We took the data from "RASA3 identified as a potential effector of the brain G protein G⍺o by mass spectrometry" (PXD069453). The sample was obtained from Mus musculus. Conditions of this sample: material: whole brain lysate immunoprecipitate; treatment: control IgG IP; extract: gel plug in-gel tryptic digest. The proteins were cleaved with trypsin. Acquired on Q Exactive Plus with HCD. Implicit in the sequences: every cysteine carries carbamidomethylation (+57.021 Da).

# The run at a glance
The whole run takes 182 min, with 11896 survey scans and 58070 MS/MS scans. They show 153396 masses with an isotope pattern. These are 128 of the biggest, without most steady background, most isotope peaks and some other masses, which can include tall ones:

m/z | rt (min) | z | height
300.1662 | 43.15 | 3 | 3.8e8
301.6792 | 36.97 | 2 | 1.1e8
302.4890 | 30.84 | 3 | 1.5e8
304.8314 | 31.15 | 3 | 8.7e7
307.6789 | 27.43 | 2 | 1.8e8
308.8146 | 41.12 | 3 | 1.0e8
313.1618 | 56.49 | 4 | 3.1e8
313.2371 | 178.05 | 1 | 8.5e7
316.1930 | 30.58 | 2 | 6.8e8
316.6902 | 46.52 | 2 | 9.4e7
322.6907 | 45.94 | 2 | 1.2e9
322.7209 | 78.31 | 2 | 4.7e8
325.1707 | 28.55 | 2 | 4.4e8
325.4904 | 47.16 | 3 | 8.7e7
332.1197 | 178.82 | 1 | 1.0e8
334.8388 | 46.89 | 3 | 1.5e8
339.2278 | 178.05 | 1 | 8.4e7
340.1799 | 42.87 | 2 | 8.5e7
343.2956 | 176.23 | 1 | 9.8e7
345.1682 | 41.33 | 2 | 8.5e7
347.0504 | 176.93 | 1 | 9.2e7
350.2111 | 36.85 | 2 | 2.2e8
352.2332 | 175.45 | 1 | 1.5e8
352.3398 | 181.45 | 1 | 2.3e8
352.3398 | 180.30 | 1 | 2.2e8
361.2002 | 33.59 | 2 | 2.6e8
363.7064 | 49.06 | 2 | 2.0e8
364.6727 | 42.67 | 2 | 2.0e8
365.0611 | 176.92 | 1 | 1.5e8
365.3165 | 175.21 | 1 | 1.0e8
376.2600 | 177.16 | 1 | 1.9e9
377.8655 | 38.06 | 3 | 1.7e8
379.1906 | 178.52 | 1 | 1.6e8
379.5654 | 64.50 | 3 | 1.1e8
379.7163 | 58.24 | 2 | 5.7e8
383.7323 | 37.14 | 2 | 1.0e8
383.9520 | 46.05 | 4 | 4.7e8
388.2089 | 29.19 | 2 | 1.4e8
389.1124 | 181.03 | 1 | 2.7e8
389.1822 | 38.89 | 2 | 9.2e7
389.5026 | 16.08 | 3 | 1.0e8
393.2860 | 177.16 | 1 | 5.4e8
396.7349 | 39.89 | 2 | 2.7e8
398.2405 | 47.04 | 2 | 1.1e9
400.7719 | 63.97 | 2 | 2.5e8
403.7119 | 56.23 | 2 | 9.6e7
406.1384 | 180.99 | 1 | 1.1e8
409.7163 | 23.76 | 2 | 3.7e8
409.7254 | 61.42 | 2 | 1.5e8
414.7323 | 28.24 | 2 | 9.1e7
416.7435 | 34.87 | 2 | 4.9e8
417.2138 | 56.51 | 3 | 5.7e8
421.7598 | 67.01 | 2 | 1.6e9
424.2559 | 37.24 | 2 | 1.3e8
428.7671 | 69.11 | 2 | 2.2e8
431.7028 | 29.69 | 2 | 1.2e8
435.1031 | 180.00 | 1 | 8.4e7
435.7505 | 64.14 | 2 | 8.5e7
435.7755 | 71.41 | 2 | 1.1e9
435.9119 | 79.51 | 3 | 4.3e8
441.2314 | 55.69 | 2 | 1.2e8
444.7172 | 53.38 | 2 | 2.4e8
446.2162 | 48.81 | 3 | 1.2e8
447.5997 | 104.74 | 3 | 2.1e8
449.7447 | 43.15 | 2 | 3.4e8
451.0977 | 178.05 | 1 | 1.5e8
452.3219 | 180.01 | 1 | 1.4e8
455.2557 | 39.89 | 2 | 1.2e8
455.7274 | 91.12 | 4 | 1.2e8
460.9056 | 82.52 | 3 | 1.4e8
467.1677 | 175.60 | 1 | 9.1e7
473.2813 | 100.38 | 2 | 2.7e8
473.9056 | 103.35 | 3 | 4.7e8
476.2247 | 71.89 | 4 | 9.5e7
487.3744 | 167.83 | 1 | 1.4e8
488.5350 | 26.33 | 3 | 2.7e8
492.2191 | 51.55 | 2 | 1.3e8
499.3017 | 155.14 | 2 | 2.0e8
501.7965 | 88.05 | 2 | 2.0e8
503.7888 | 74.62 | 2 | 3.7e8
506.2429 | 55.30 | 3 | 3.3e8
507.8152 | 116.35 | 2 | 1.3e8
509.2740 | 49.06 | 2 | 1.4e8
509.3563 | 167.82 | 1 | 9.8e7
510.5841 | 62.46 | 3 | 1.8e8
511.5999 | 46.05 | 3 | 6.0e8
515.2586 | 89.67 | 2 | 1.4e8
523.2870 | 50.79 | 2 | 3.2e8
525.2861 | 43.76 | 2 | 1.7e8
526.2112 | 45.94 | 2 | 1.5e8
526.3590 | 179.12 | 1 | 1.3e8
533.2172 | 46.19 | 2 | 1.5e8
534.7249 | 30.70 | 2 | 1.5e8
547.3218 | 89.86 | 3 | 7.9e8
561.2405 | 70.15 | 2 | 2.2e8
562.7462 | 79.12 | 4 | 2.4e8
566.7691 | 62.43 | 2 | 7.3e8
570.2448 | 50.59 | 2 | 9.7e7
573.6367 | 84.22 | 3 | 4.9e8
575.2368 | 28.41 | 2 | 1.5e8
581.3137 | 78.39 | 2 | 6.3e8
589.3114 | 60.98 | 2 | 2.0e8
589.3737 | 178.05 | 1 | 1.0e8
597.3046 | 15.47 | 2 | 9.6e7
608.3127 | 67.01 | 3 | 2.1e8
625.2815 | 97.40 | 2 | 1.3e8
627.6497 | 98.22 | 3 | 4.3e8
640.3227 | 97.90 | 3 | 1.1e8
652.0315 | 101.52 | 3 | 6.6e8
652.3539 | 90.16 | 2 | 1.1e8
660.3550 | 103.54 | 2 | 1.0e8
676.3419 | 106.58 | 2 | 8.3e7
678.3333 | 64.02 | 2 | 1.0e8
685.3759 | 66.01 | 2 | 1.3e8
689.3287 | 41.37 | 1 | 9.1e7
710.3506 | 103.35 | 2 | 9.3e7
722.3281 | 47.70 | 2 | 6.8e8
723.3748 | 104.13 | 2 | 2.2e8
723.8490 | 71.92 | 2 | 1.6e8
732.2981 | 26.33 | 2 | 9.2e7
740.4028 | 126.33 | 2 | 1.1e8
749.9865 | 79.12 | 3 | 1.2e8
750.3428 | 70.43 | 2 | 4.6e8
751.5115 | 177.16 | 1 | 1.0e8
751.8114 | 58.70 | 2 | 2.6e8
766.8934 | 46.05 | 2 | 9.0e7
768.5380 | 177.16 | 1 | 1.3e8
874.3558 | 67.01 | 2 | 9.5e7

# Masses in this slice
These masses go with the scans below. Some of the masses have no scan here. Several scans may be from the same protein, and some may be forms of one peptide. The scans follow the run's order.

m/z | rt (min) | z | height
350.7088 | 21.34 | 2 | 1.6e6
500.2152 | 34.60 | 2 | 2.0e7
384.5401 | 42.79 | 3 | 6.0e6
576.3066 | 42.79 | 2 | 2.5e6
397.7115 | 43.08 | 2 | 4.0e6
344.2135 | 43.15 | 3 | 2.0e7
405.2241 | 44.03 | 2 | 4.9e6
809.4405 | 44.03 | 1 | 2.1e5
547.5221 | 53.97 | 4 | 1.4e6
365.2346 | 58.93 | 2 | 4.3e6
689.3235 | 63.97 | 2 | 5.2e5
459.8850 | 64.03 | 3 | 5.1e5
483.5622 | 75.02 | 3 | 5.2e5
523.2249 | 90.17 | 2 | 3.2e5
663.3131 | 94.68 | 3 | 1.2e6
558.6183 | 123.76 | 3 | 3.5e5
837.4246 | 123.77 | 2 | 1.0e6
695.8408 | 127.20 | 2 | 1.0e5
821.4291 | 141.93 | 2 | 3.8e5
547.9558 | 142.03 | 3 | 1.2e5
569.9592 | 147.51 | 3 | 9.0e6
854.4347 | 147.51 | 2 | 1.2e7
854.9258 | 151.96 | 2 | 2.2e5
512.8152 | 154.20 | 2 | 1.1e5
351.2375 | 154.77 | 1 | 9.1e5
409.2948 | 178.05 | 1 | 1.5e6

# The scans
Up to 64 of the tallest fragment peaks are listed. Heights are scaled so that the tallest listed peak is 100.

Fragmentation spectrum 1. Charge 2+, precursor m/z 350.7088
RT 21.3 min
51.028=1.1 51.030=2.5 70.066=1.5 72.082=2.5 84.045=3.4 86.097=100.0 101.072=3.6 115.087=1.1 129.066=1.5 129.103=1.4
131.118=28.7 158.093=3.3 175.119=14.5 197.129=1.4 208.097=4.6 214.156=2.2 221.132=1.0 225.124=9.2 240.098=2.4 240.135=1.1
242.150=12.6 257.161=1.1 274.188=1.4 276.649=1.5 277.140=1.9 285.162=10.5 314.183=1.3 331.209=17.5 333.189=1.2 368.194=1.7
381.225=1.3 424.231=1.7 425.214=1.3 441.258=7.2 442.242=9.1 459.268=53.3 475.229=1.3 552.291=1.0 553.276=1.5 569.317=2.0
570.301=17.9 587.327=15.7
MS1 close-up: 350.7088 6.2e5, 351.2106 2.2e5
Possible identities: not identified

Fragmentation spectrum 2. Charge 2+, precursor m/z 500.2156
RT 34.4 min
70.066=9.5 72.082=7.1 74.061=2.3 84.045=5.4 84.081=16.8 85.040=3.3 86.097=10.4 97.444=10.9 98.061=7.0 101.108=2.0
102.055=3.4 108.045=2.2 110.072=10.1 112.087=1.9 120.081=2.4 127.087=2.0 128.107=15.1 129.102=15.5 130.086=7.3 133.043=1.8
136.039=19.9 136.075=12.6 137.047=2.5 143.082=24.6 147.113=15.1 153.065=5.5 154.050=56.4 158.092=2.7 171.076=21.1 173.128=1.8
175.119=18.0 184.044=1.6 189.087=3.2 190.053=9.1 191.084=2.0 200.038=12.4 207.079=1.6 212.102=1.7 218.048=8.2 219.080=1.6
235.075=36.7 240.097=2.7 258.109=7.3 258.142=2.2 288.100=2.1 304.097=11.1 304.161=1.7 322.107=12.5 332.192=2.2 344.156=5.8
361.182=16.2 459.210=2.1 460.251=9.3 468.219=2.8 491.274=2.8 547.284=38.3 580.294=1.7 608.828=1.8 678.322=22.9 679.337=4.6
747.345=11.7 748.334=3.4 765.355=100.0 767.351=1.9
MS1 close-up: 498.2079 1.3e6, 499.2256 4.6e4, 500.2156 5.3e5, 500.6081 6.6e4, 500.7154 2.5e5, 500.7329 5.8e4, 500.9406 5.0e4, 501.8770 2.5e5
Possible identities:
* SM[+15.9949]SMSVGER (prob. 99%)
From: Ig kappa chain V-V region MOPC 21 (P01634)
What each peak is:
m/z 72.082: imm. V
m/z 84.045: imm. E-H2O
m/z 102.055: imm. E
m/z 112.087: imm. R-NH3
m/z 158.092: y(1)-NH3
m/z 171.076: b(2)-CH4SO
m/z 175.119: y(1)
m/z 191.084: internal SM-CO
m/z 207.079: a(2)
m/z 219.080: internal SM
m/z 235.075: b(2)
m/z 258.109: b(3)-CH4SO
m/z 304.097: b(3)-H2O
m/z 304.161: y(2)
m/z 322.107: b(3)
m/z 344.156: y(3)-NH3
m/z 361.182: y(3)
m/z 460.251: y(4)
m/z 468.219: parent-CH4SO²⁺
m/z 547.284: y(5)
m/z 678.322: y(6)
m/z 747.345: y(7)-H2O
m/z 748.334: y(7)-NH3
m/z 765.355: y(7)

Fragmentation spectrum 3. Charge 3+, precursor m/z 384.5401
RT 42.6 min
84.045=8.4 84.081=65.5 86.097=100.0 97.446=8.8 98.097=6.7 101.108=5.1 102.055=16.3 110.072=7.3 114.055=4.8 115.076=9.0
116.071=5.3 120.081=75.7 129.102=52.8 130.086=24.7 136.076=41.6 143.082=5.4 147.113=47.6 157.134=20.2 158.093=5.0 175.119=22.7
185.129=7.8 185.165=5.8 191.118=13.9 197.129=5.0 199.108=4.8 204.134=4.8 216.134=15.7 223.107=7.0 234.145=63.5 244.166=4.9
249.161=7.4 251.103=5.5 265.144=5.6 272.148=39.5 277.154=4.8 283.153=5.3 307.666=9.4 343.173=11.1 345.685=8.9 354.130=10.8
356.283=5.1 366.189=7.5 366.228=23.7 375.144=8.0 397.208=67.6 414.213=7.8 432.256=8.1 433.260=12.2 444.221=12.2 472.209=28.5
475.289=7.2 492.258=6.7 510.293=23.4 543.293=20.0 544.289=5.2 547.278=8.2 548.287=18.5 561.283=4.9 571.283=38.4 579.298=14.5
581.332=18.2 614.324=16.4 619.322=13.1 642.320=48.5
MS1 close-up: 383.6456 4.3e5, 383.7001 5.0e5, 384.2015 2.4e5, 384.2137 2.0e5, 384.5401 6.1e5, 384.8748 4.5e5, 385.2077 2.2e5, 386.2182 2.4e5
Possible identities:
* ADREVAIYSK (prob. 99%)
From: Guanine nucleotide-binding protein subunit beta-5 (Gnb5, P62881)
What each peak is:
m/z 84.045: imm. E-H2O
m/z 84.081: imm. K-NH3
m/z 86.097: imm. L/I
m/z 101.108: imm. K
m/z 102.055: imm. E
m/z 129.102: y(1)-H2O
m/z 130.086: y(1)-NH3
m/z 136.076: imm. Y
m/z 147.113: y(1)
m/z 157.134: internal AI-CO
m/z 185.129: internal AI
m/z 199.108: y(3)²⁺
m/z 216.134: y(2)-H2O
m/z 223.107: internal YS-CO
m/z 234.145: y(2)
m/z 249.161: internal IY-CO
m/z 251.103: internal YS
m/z 277.154: internal IY
m/z 343.173: b(3)
m/z 397.208: y(3)
m/z 510.293: y(4)
m/z 571.283: b(5)
m/z 581.332: y(5)
m/z 614.324: a(6)
m/z 642.320: b(6)

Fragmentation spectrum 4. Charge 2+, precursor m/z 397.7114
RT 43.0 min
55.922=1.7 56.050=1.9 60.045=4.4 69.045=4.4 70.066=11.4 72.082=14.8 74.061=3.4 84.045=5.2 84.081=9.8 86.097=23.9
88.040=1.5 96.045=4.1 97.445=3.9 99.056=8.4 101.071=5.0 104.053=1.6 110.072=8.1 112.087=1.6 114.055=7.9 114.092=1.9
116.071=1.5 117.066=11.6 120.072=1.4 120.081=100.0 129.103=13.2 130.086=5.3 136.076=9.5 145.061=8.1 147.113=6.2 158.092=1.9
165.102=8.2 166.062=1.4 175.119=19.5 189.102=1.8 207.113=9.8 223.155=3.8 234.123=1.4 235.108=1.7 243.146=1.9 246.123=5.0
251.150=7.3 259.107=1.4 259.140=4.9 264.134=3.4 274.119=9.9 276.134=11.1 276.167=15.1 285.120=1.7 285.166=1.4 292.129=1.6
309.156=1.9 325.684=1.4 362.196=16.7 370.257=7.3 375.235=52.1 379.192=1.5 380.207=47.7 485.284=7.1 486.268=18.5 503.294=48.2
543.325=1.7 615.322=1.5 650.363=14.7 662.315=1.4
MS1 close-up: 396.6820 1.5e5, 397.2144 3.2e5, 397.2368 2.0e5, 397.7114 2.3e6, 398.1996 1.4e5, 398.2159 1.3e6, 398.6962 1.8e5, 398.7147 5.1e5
Possible identities:
* GSFQVTR (prob. 98%)
From: Peroxisomal multifunctional enzyme type 2 (Hsd17b4, P51660)
What each peak is:
m/z 60.045: imm. S
m/z 72.082: imm. V
m/z 74.061: imm. T
m/z 84.045: imm. Q-NH3
m/z 101.071: imm. Q
m/z 112.087: imm. R-NH3
m/z 117.066: a(2)
m/z 120.081: imm. F
m/z 145.061: b(2)
m/z 158.092: y(1)-NH3
m/z 175.119: y(1)
m/z 207.113: internal SF-CO
m/z 235.108: internal SF
m/z 243.146: y(4)-H2O²⁺
m/z 259.140: y(2)-NH3
m/z 264.134: a(3)
m/z 274.119: b(3)-H2O
m/z 276.134: internal FQ
m/z 276.167: y(2)
m/z 292.129: b(3)
m/z 325.684: y(5)²⁺
m/z 375.235: y(3)
m/z 485.284: y(4)-H2O
m/z 486.268: y(4)-NH3
m/z 503.294: y(4)
m/z 650.363: y(5)

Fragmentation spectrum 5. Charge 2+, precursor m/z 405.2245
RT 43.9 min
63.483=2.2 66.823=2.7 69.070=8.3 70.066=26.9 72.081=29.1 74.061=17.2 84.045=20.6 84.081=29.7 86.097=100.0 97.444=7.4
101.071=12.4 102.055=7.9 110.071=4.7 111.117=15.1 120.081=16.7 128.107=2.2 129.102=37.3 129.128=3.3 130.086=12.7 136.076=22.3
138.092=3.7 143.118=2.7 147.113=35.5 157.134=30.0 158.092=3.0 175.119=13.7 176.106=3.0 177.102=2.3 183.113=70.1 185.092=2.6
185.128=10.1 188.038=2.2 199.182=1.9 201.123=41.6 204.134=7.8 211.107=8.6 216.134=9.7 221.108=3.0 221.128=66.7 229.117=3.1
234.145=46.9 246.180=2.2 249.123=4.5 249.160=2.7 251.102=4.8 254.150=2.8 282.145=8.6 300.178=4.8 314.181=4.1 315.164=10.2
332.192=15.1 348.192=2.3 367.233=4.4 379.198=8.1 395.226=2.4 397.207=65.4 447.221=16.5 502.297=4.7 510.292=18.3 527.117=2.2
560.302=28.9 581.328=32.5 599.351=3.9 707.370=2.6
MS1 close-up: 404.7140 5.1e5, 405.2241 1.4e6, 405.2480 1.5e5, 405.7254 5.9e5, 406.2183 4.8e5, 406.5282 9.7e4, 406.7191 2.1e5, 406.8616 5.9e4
Compared with scan 3, the neutral mass is about 342.16 Da lighter. Recurring here: scan 3's y(1), y(2), y(3), y(4) and y(5). Shifted by that mass: that scan's b(5) to 229.117 (b(2) here).
Possible identities:
* EVAIYSK (prob. 98%)
From: Guanine nucleotide-binding protein subunit beta-5 (Gnb5, P62881)
What each peak is:
m/z 72.081: imm. V
m/z 84.045: imm. E-H2O
m/z 84.081: imm. K-NH3
m/z 86.097: imm. L/I
m/z 102.055: a(1)
m/z 129.102: y(1)-H2O
m/z 130.086: y(1)-NH3
m/z 136.076: imm. Y
m/z 147.113: y(1)
m/z 157.134: internal AI-CO
m/z 185.128: internal AI
m/z 201.123: a(2)
m/z 211.107: b(2)-H2O
m/z 216.134: y(2)-H2O
m/z 229.117: b(2)
m/z 234.145: y(2)
m/z 251.102: internal YS
m/z 282.145: b(3)-H2O
m/z 332.192: y(6)-NH3²⁺
m/z 348.192: internal AIY
m/z 379.198: y(3)-H2O
m/z 395.226: b(4)-H2O
m/z 397.207: y(3)
m/z 510.292: y(4)
m/z 581.328: y(5)

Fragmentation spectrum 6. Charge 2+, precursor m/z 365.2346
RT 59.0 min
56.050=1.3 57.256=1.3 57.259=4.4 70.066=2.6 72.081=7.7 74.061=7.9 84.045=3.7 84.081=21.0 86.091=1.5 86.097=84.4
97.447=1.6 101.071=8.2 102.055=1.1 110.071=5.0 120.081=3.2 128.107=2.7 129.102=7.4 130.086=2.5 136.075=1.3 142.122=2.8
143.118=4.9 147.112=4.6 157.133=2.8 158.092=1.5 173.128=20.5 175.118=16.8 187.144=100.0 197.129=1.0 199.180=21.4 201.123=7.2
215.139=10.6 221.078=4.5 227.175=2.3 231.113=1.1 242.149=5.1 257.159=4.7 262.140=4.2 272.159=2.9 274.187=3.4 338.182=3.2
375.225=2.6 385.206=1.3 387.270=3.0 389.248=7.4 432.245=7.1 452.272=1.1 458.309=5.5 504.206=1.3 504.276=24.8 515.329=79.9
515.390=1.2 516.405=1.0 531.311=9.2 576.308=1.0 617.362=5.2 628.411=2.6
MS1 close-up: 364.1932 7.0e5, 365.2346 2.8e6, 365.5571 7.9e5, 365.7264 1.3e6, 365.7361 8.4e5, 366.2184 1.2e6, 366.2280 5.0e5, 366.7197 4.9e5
Possible identities:
* TLGAIVR (prob. 99%)
From: Peroxisomal multifunctional enzyme type 2 (Hsd17b4, P51660)
What each peak is:
m/z 72.081: imm. V
m/z 74.061: a(1)
m/z 86.097: imm. L/I
m/z 158.092: y(1)-NH3
m/z 175.118: y(1)
m/z 187.144: a(2)
m/z 197.129: b(2)-H2O
m/z 215.139: b(2)
m/z 242.149: internal LGA
m/z 257.159: y(2)-NH3
m/z 272.159: b(3)
m/z 274.187: y(2)
m/z 387.270: y(3)
m/z 458.309: y(4)
m/z 515.329: y(5)
m/z 628.411: y(6)

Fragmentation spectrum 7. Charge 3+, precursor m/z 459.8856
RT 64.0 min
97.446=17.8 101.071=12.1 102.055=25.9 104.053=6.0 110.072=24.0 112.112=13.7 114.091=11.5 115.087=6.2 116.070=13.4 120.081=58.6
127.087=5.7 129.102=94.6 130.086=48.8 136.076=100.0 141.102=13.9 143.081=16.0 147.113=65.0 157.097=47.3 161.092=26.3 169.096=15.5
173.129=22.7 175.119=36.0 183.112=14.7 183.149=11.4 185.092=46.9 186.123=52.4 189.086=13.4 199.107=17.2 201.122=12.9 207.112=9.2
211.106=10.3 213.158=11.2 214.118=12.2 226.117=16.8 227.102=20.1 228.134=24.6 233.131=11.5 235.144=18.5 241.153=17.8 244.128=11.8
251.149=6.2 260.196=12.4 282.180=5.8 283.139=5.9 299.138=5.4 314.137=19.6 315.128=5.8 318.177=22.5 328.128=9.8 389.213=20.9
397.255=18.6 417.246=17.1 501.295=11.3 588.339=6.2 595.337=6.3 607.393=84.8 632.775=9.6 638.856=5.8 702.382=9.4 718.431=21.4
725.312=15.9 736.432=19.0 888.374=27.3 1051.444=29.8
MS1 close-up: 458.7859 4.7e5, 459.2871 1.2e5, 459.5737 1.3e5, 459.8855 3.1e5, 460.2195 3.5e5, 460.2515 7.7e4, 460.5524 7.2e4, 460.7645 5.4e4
Possible identities:
* INVYYNEAAGNK with a sodium ion in place of a proton (+21.982 Da) (unlocalised) (prob. 90%)
From: Tubulin beta-2A chain (Tubb2a, Q7TMM9)
What each peak is:
m/z 129.102: y(1)-H2O
m/z 130.086: y(1)-NH3
m/z 136.076: imm. Y
m/z 147.113: y(1)
m/z 211.106: b(2)-NH3
m/z 228.134: b(2)
m/z 244.128: y(2)-NH3
m/z 318.177: y(3)
m/z 389.213: y(4)
m/z 632.775: y(11)²⁺
m/z 725.312: y(7)
m/z 888.374: y(8)
m/z 1051.444: y(9)

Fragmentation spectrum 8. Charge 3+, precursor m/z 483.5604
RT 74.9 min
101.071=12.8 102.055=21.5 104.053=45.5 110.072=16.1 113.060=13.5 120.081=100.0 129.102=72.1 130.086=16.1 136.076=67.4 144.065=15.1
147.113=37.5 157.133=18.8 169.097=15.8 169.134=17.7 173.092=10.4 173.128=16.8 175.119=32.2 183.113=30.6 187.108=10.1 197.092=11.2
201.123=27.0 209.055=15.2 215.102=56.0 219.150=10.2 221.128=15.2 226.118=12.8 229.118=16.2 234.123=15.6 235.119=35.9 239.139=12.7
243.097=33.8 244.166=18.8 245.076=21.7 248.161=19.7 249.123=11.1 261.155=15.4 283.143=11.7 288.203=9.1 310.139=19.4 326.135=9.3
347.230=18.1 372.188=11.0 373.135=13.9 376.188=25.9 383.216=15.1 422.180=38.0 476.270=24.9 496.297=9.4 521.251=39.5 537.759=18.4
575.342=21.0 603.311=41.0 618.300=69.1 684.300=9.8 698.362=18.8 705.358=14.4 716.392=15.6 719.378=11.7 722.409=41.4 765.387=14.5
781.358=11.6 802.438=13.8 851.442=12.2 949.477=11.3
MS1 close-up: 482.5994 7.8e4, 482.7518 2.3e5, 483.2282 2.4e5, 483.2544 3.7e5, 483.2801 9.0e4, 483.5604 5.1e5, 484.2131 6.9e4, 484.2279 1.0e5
Possible identities:
* MDKPPDFPVSCR (prob. 99%)
From: Katanin p60 ATPase-containing subunit A-like 1 (Katnal1, Q8K0T4)
What each peak is:
m/z 104.053: imm. M
m/z 120.081: imm. F
m/z 175.119: y(1)
m/z 310.139: internal PPD
m/z 422.180: y(3)
m/z 521.251: y(4)
m/z 537.759: y(9)²⁺
m/z 618.300: y(5)
m/z 684.300: b(6)

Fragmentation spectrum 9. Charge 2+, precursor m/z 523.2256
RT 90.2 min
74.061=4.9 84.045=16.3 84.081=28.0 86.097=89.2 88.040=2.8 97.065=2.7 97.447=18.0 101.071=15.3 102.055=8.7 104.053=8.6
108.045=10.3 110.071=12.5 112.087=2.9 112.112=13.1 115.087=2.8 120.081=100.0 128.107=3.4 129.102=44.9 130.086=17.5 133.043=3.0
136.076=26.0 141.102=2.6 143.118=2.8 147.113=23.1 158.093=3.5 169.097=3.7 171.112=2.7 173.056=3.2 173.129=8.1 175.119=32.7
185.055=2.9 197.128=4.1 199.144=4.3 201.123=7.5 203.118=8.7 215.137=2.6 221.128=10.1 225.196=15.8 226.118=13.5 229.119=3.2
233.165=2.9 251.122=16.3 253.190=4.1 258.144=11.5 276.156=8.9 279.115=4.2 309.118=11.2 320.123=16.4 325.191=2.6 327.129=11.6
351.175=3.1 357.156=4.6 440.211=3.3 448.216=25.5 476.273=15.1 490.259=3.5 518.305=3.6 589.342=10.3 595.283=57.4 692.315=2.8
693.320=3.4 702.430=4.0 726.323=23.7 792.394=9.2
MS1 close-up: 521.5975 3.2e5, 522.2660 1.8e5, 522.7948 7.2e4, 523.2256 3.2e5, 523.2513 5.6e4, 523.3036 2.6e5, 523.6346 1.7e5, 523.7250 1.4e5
Possible identities:
* GDFMFSADR (prob. 70%)
From: Uracil phosphoribosyltransferase homolog (Uprt, B1AVZ0), if the peptide is right
What each peak is:
m/z 88.040: imm. D
m/z 104.053: imm. M
m/z 112.087: imm. R-NH3
m/z 120.081: imm. F
m/z 158.093: y(1)-NH3
m/z 173.056: b(2)
m/z 175.119: y(1)
m/z 320.123: b(3)
m/z 448.216: y(4)
m/z 595.283: y(5)
m/z 726.323: y(6)

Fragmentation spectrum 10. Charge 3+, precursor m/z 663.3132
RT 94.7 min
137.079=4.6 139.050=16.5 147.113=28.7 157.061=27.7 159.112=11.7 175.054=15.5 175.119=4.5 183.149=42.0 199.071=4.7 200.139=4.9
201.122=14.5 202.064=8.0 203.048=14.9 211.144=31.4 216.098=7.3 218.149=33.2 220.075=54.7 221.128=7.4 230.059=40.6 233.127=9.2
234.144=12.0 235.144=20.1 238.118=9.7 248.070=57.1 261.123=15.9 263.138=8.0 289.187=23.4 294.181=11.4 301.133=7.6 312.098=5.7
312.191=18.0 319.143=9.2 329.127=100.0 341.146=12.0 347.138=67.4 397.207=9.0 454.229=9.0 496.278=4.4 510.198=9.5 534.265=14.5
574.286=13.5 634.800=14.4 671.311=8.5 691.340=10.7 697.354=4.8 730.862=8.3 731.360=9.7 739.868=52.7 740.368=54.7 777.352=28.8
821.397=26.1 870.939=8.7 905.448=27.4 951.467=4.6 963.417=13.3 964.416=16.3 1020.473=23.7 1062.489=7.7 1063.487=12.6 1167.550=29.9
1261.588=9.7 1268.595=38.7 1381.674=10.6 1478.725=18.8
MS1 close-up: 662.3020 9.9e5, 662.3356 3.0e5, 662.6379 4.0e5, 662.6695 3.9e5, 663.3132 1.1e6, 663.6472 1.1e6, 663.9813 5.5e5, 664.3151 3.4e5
Possible identities:
* CSVYPLTFDKNENMAAK (prob. 99%)
From: Guanine nucleotide-binding protein subunit beta-5 (Gnb5, P62881)
What each peak is:
m/z 147.113: y(1)
m/z 183.149: internal PL-CO
m/z 200.139: y(2)-H2O
m/z 201.122: y(2)-NH3
m/z 211.144: internal PL
m/z 218.149: y(2)
m/z 220.075: a(2)
m/z 230.059: b(2)-H2O
m/z 233.127: internal YP-CO
m/z 235.144: internal VY-CO
m/z 248.070: b(2)
m/z 261.123: internal YP
m/z 263.138: internal VY
m/z 289.187: y(3)
m/z 294.181: internal PLT-H2O
m/z 312.191: internal PLT
m/z 319.143: a(3)
m/z 329.127: b(3)-H2O
m/z 347.138: b(3)
m/z 510.198: b(4)
m/z 534.265: y(5)
m/z 574.286: internal PLTFD
m/z 634.800: y(11)²⁺
m/z 691.340: y(12)²⁺
m/z 730.862: y(13)-H2O²⁺
m/z 731.360: y(13)-NH3²⁺
m/z 739.868: y(13)²⁺
m/z 740.368: y(13)²⁺ 13C
m/z 777.352: y(7)
m/z 870.939: y(15)²⁺
m/z 905.448: y(8)
m/z 1020.473: y(9)
m/z 1167.550: y(10)
m/z 1268.595: y(11)
m/z 1381.674: y(12)
m/z 1478.725: y(13)

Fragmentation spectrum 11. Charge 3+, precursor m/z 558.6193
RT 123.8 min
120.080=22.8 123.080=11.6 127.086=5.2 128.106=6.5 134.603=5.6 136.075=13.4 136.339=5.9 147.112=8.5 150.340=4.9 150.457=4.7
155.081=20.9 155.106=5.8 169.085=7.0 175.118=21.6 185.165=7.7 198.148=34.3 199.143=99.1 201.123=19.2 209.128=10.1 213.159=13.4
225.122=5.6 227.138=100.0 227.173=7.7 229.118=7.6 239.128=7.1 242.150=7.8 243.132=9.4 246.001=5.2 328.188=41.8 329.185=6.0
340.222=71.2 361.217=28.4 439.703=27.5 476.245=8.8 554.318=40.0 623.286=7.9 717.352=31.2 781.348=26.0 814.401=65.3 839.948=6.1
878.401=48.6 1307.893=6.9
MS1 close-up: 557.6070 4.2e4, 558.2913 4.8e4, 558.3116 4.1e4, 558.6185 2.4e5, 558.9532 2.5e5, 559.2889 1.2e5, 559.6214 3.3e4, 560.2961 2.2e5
Possible identities:
* [+42.0106]-AILVDLEPGTM[+15.9949]DSVR (prob. 90%)
From: Tubulin beta-2A chain (Tubb2a, Q7TMM9) (or a close relative)
What each peak is:
m/z 127.086: internal PG-CO
m/z 155.081: internal PG
m/z 175.118: y(1)
m/z 185.165: internal LV-CO
m/z 199.143: a(2)
m/z 201.123: internal DL-CO
m/z 209.128: b(2)-H2O
m/z 213.159: internal LV
m/z 225.122: internal LE-H2O
m/z 227.138: b(2)
m/z 227.173: internal IL
m/z 229.118: internal DL
m/z 243.132: internal LE
m/z 328.188: internal LVD
m/z 340.222: b(3)
m/z 361.217: y(3)
m/z 439.703: y(8)²⁺
m/z 476.245: y(4)
m/z 554.318: b(5)
m/z 623.286: y(5)
m/z 717.352: y(7)-CH4SO
m/z 781.348: y(7)
m/z 814.401: y(8)-CH4SO
m/z 878.401: y(8)

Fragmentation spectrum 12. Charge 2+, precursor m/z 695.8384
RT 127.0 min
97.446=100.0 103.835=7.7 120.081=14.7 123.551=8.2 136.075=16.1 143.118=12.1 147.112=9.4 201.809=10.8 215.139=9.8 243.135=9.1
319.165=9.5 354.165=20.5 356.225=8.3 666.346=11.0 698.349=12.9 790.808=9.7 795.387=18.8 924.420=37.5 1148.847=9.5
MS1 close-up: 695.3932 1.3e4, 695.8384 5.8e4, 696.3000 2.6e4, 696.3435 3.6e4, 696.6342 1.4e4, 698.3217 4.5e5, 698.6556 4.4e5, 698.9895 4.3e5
Possible identities:
* [-17.0265]-QELLEEYEQVK (prob. 99%)
From: Katanin p60 ATPase-containing subunit A-like 1 (Katnal1, Q8K0T4)
What each peak is:
m/z 136.075: imm. Y
m/z 147.112: y(1)
m/z 354.165: b(3)
m/z 666.346: y(5)
m/z 795.387: y(6)
m/z 924.420: y(7)

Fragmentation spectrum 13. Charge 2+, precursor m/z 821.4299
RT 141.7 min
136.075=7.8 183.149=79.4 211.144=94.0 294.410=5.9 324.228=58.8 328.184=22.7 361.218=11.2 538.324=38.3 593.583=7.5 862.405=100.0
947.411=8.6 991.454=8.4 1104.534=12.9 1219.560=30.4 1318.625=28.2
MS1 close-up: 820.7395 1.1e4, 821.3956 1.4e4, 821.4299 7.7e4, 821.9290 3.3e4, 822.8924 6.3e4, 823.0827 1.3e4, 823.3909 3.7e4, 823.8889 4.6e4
Possible identities:
* [+26.0157]-AILVDLEPGTMDSVR (prob. 90%)
From: Tubulin beta-2A chain (Tubb2a, Q7TMM9) (or a close relative)
What each peak is:
m/z 183.149: a(2)
m/z 211.144: b(2)
m/z 324.228: b(3)
m/z 328.184: internal LVD
m/z 361.218: y(3)
m/z 538.324: b(5)
m/z 862.405: y(8)
m/z 991.454: y(9)
m/z 1104.534: y(10)
m/z 1219.560: y(11)
m/z 1318.625: y(12)

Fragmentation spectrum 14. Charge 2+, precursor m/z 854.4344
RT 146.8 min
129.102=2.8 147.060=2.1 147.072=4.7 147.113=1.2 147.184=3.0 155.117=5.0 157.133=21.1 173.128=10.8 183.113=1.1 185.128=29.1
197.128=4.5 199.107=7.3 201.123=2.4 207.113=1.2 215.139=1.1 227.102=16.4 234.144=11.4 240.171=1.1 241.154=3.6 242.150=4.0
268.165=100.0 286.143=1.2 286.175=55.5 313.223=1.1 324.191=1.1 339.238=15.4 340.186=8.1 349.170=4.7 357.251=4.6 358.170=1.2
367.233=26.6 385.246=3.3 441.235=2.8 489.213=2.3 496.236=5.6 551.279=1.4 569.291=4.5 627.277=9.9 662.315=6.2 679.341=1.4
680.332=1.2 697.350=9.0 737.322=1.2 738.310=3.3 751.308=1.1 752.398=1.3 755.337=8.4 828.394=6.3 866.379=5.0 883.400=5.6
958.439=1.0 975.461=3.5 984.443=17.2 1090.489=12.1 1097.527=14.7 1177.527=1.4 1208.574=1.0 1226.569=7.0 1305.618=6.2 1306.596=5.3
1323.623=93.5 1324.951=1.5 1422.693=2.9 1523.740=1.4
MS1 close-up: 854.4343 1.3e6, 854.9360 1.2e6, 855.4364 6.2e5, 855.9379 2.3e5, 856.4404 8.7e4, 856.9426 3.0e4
Possible identities:
* ALTVPELTQQMFDSK (prob. 99%)
From: Tubulin beta-2A chain (Tubb2a, Q7TMM9) (or a close relative)
What each peak is:
m/z 129.102: y(1)-H2O
m/z 147.113: y(1)
m/z 157.133: a(2)
m/z 173.128: internal TV-CO
m/z 183.113: internal TV-H2O
m/z 185.128: b(2)
m/z 197.128: internal VP
m/z 199.107: internal PE-CO
m/z 201.123: internal TV
m/z 215.139: internal LT
m/z 227.102: internal PE
m/z 234.144: y(2)
m/z 268.165: b(3)-H2O
m/z 286.175: b(3)
m/z 340.186: internal PEL
m/z 349.170: y(3)
m/z 357.251: a(4)
m/z 358.170: internal TQQ
m/z 367.233: b(4)-H2O
m/z 385.246: b(4)
m/z 441.235: internal PELT
m/z 489.213: internal TQQM
m/z 496.236: y(4)
m/z 569.291: internal PELTQ
m/z 627.277: y(5)
m/z 662.315: y(11)²⁺
m/z 697.350: internal PELTQQ
m/z 737.322: y(6)-H2O
m/z 738.310: y(6)-NH3
m/z 755.337: y(6)
m/z 883.400: y(7)
m/z 984.443: y(8)
m/z 1097.527: y(9)
m/z 1226.569: y(10)
m/z 1305.618: y(11)-H2O
m/z 1306.596: y(11)-NH3
m/z 1323.623: y(11)
m/z 1422.693: y(12)
m/z 1523.740: y(13)

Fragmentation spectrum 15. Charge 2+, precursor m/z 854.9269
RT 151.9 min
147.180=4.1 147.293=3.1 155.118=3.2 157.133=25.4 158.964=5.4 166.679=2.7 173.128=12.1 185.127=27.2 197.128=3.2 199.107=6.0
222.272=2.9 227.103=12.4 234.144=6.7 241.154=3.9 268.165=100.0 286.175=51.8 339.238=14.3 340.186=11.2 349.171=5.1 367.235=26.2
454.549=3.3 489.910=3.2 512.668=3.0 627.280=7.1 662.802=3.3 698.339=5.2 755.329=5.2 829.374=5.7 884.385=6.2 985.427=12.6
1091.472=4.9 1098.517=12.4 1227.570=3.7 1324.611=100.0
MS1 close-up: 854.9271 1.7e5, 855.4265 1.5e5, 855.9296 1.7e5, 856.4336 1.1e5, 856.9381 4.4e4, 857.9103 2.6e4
Compared with scan 14, the neutral mass is about 0.99 Da heavier. Shared peaks include that scan's b(2), b(3), y(2), y(3), y(5) and y(6). Shifted by that mass: that scan's y(7) to 884.385, y(8) to 985.427, y(9) to 1098.517, y(10) to 1227.570, y(11) to 1324.611.
Possible identities:
* ALTVPELTQ[+0.9840]QMFDSK (prob. 90%)
* ALTVPELTQQ[+0.9840]MFDSK (prob. 10%)
Localization is not certain.
From: Tubulin beta-2A chain (Tubb2a, Q7TMM9) (or a close relative)
What each peak is (first sequence):
m/z 157.133: a(2)
m/z 185.127: b(2)
m/z 197.128: internal VP
m/z 199.107: internal PE-CO
m/z 227.103: internal PE
m/z 234.144: y(2)
m/z 268.165: b(3)-H2O
m/z 286.175: b(3)
m/z 340.186: internal PEL
m/z 349.171: y(3)
m/z 367.235: b(4)-H2O
m/z 627.280: y(5)
m/z 662.802: y(11)²⁺
m/z 698.339: internal PELTQ[+0.9840]Q
m/z 755.329: y(6)
m/z 884.385: y(7)
m/z 985.427: y(8)
m/z 1098.517: y(9)
m/z 1227.570: y(10)
m/z 1324.611: y(11)

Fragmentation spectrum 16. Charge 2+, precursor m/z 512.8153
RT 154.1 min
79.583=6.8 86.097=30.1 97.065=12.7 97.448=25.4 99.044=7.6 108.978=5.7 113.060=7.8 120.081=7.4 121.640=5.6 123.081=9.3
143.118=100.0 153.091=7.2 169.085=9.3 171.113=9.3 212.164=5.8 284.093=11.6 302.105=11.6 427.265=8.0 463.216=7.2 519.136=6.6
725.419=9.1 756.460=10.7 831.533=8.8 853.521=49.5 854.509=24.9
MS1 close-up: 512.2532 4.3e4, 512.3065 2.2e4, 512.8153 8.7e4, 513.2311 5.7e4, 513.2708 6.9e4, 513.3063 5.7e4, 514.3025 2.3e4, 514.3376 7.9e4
Possible identities: unknown

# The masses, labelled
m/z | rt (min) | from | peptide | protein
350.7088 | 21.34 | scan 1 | unknown | -
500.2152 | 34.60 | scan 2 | SM[+15.9949]SMSVGER | Ig kappa chain V-V region MOPC 21 (P01634)
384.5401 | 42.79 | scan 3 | ADREVAIYSK | Gnb5
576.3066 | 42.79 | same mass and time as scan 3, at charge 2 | ADREVAIYSK | Gnb5
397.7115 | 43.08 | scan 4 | GSFQVTR | Hsd17b4
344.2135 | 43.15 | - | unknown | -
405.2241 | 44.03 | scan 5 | EVAIYSK | Gnb5
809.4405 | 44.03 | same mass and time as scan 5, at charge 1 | EVAIYSK | Gnb5
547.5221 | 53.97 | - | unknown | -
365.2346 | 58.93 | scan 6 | TLGAIVR | Hsd17b4
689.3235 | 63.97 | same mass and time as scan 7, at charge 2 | INVYYNEAAGNK, carrying a sodium ion in place of a proton (+21.982 Da) at an undetermined site | Tubb2a
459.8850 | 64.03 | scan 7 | INVYYNEAAGNK and a sodium ion in place of a proton (+21.982 Da), position not fixed by the fragments | Tubb2a
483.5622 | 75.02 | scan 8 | MDKPPDFPVSCR | Katnal1
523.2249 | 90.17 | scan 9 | GDFMFSADR (uncertain) | Uprt, if the peptide is right
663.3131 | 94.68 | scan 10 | CSVYPLTFDKNENMAAK | Gnb5
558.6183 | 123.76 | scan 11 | [+42.0106]-AILVDLEPGTM[+15.9949]DSVR | Tubb2a (or a close relative)
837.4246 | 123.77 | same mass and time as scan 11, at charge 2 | [+42.0106]-AILVDLEPGTM[+15.9949]DSVR | Tubb2a (or a close relative)
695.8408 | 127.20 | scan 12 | [-17.0265]-QELLEEYEQVK | Katnal1
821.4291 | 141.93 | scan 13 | [+26.0157]-AILVDLEPGTMDSVR | Tubb2a (or a close relative)
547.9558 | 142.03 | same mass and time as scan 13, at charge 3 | [+26.0157]-AILVDLEPGTMDSVR | Tubb2a (or a close relative)
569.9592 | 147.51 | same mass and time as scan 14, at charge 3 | ALTVPELTQQMFDSK | Tubb2a (or a close relative)
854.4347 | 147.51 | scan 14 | ALTVPELTQQMFDSK | Tubb2a (or a close relative)
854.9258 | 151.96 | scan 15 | ALTVPELTQ[+0.9840]QMFDSK (site uncertain) | Tubb2a (or a close relative)
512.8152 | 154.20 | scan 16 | unknown | -
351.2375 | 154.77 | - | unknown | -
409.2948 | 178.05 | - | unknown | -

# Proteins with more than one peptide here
- Scans 3, 5 and 10: 3 peptides of Guanine nucleotide-binding protein subunit beta-5 (Gnb5, P62881). These scans cover residues 171-187 and 312-321 of its 395 residues.
- Scans 4 and 6: 2 peptides of Peroxisomal multifunctional enzyme type 2 (Hsd17b4, P51660). These scans cover residues 126-132 and 252-258 of its 735 residues.
- Scans 7, 11, 13, 14 and 15: 3 peptides of Tubulin beta-2A chain (Tubb2a, Q7TMM9). These scans cover residues 47-58, 63-77 and 283-297 of its 445 residues. 2 of the peptides could also come from a close relative.
- Scans 8 and 12: 2 peptides of Katanin p60 ATPase-containing subunit A-like 1 (Katnal1, Q8K0T4). These scans cover residues 57-67 and 78-89 of its 488 residues.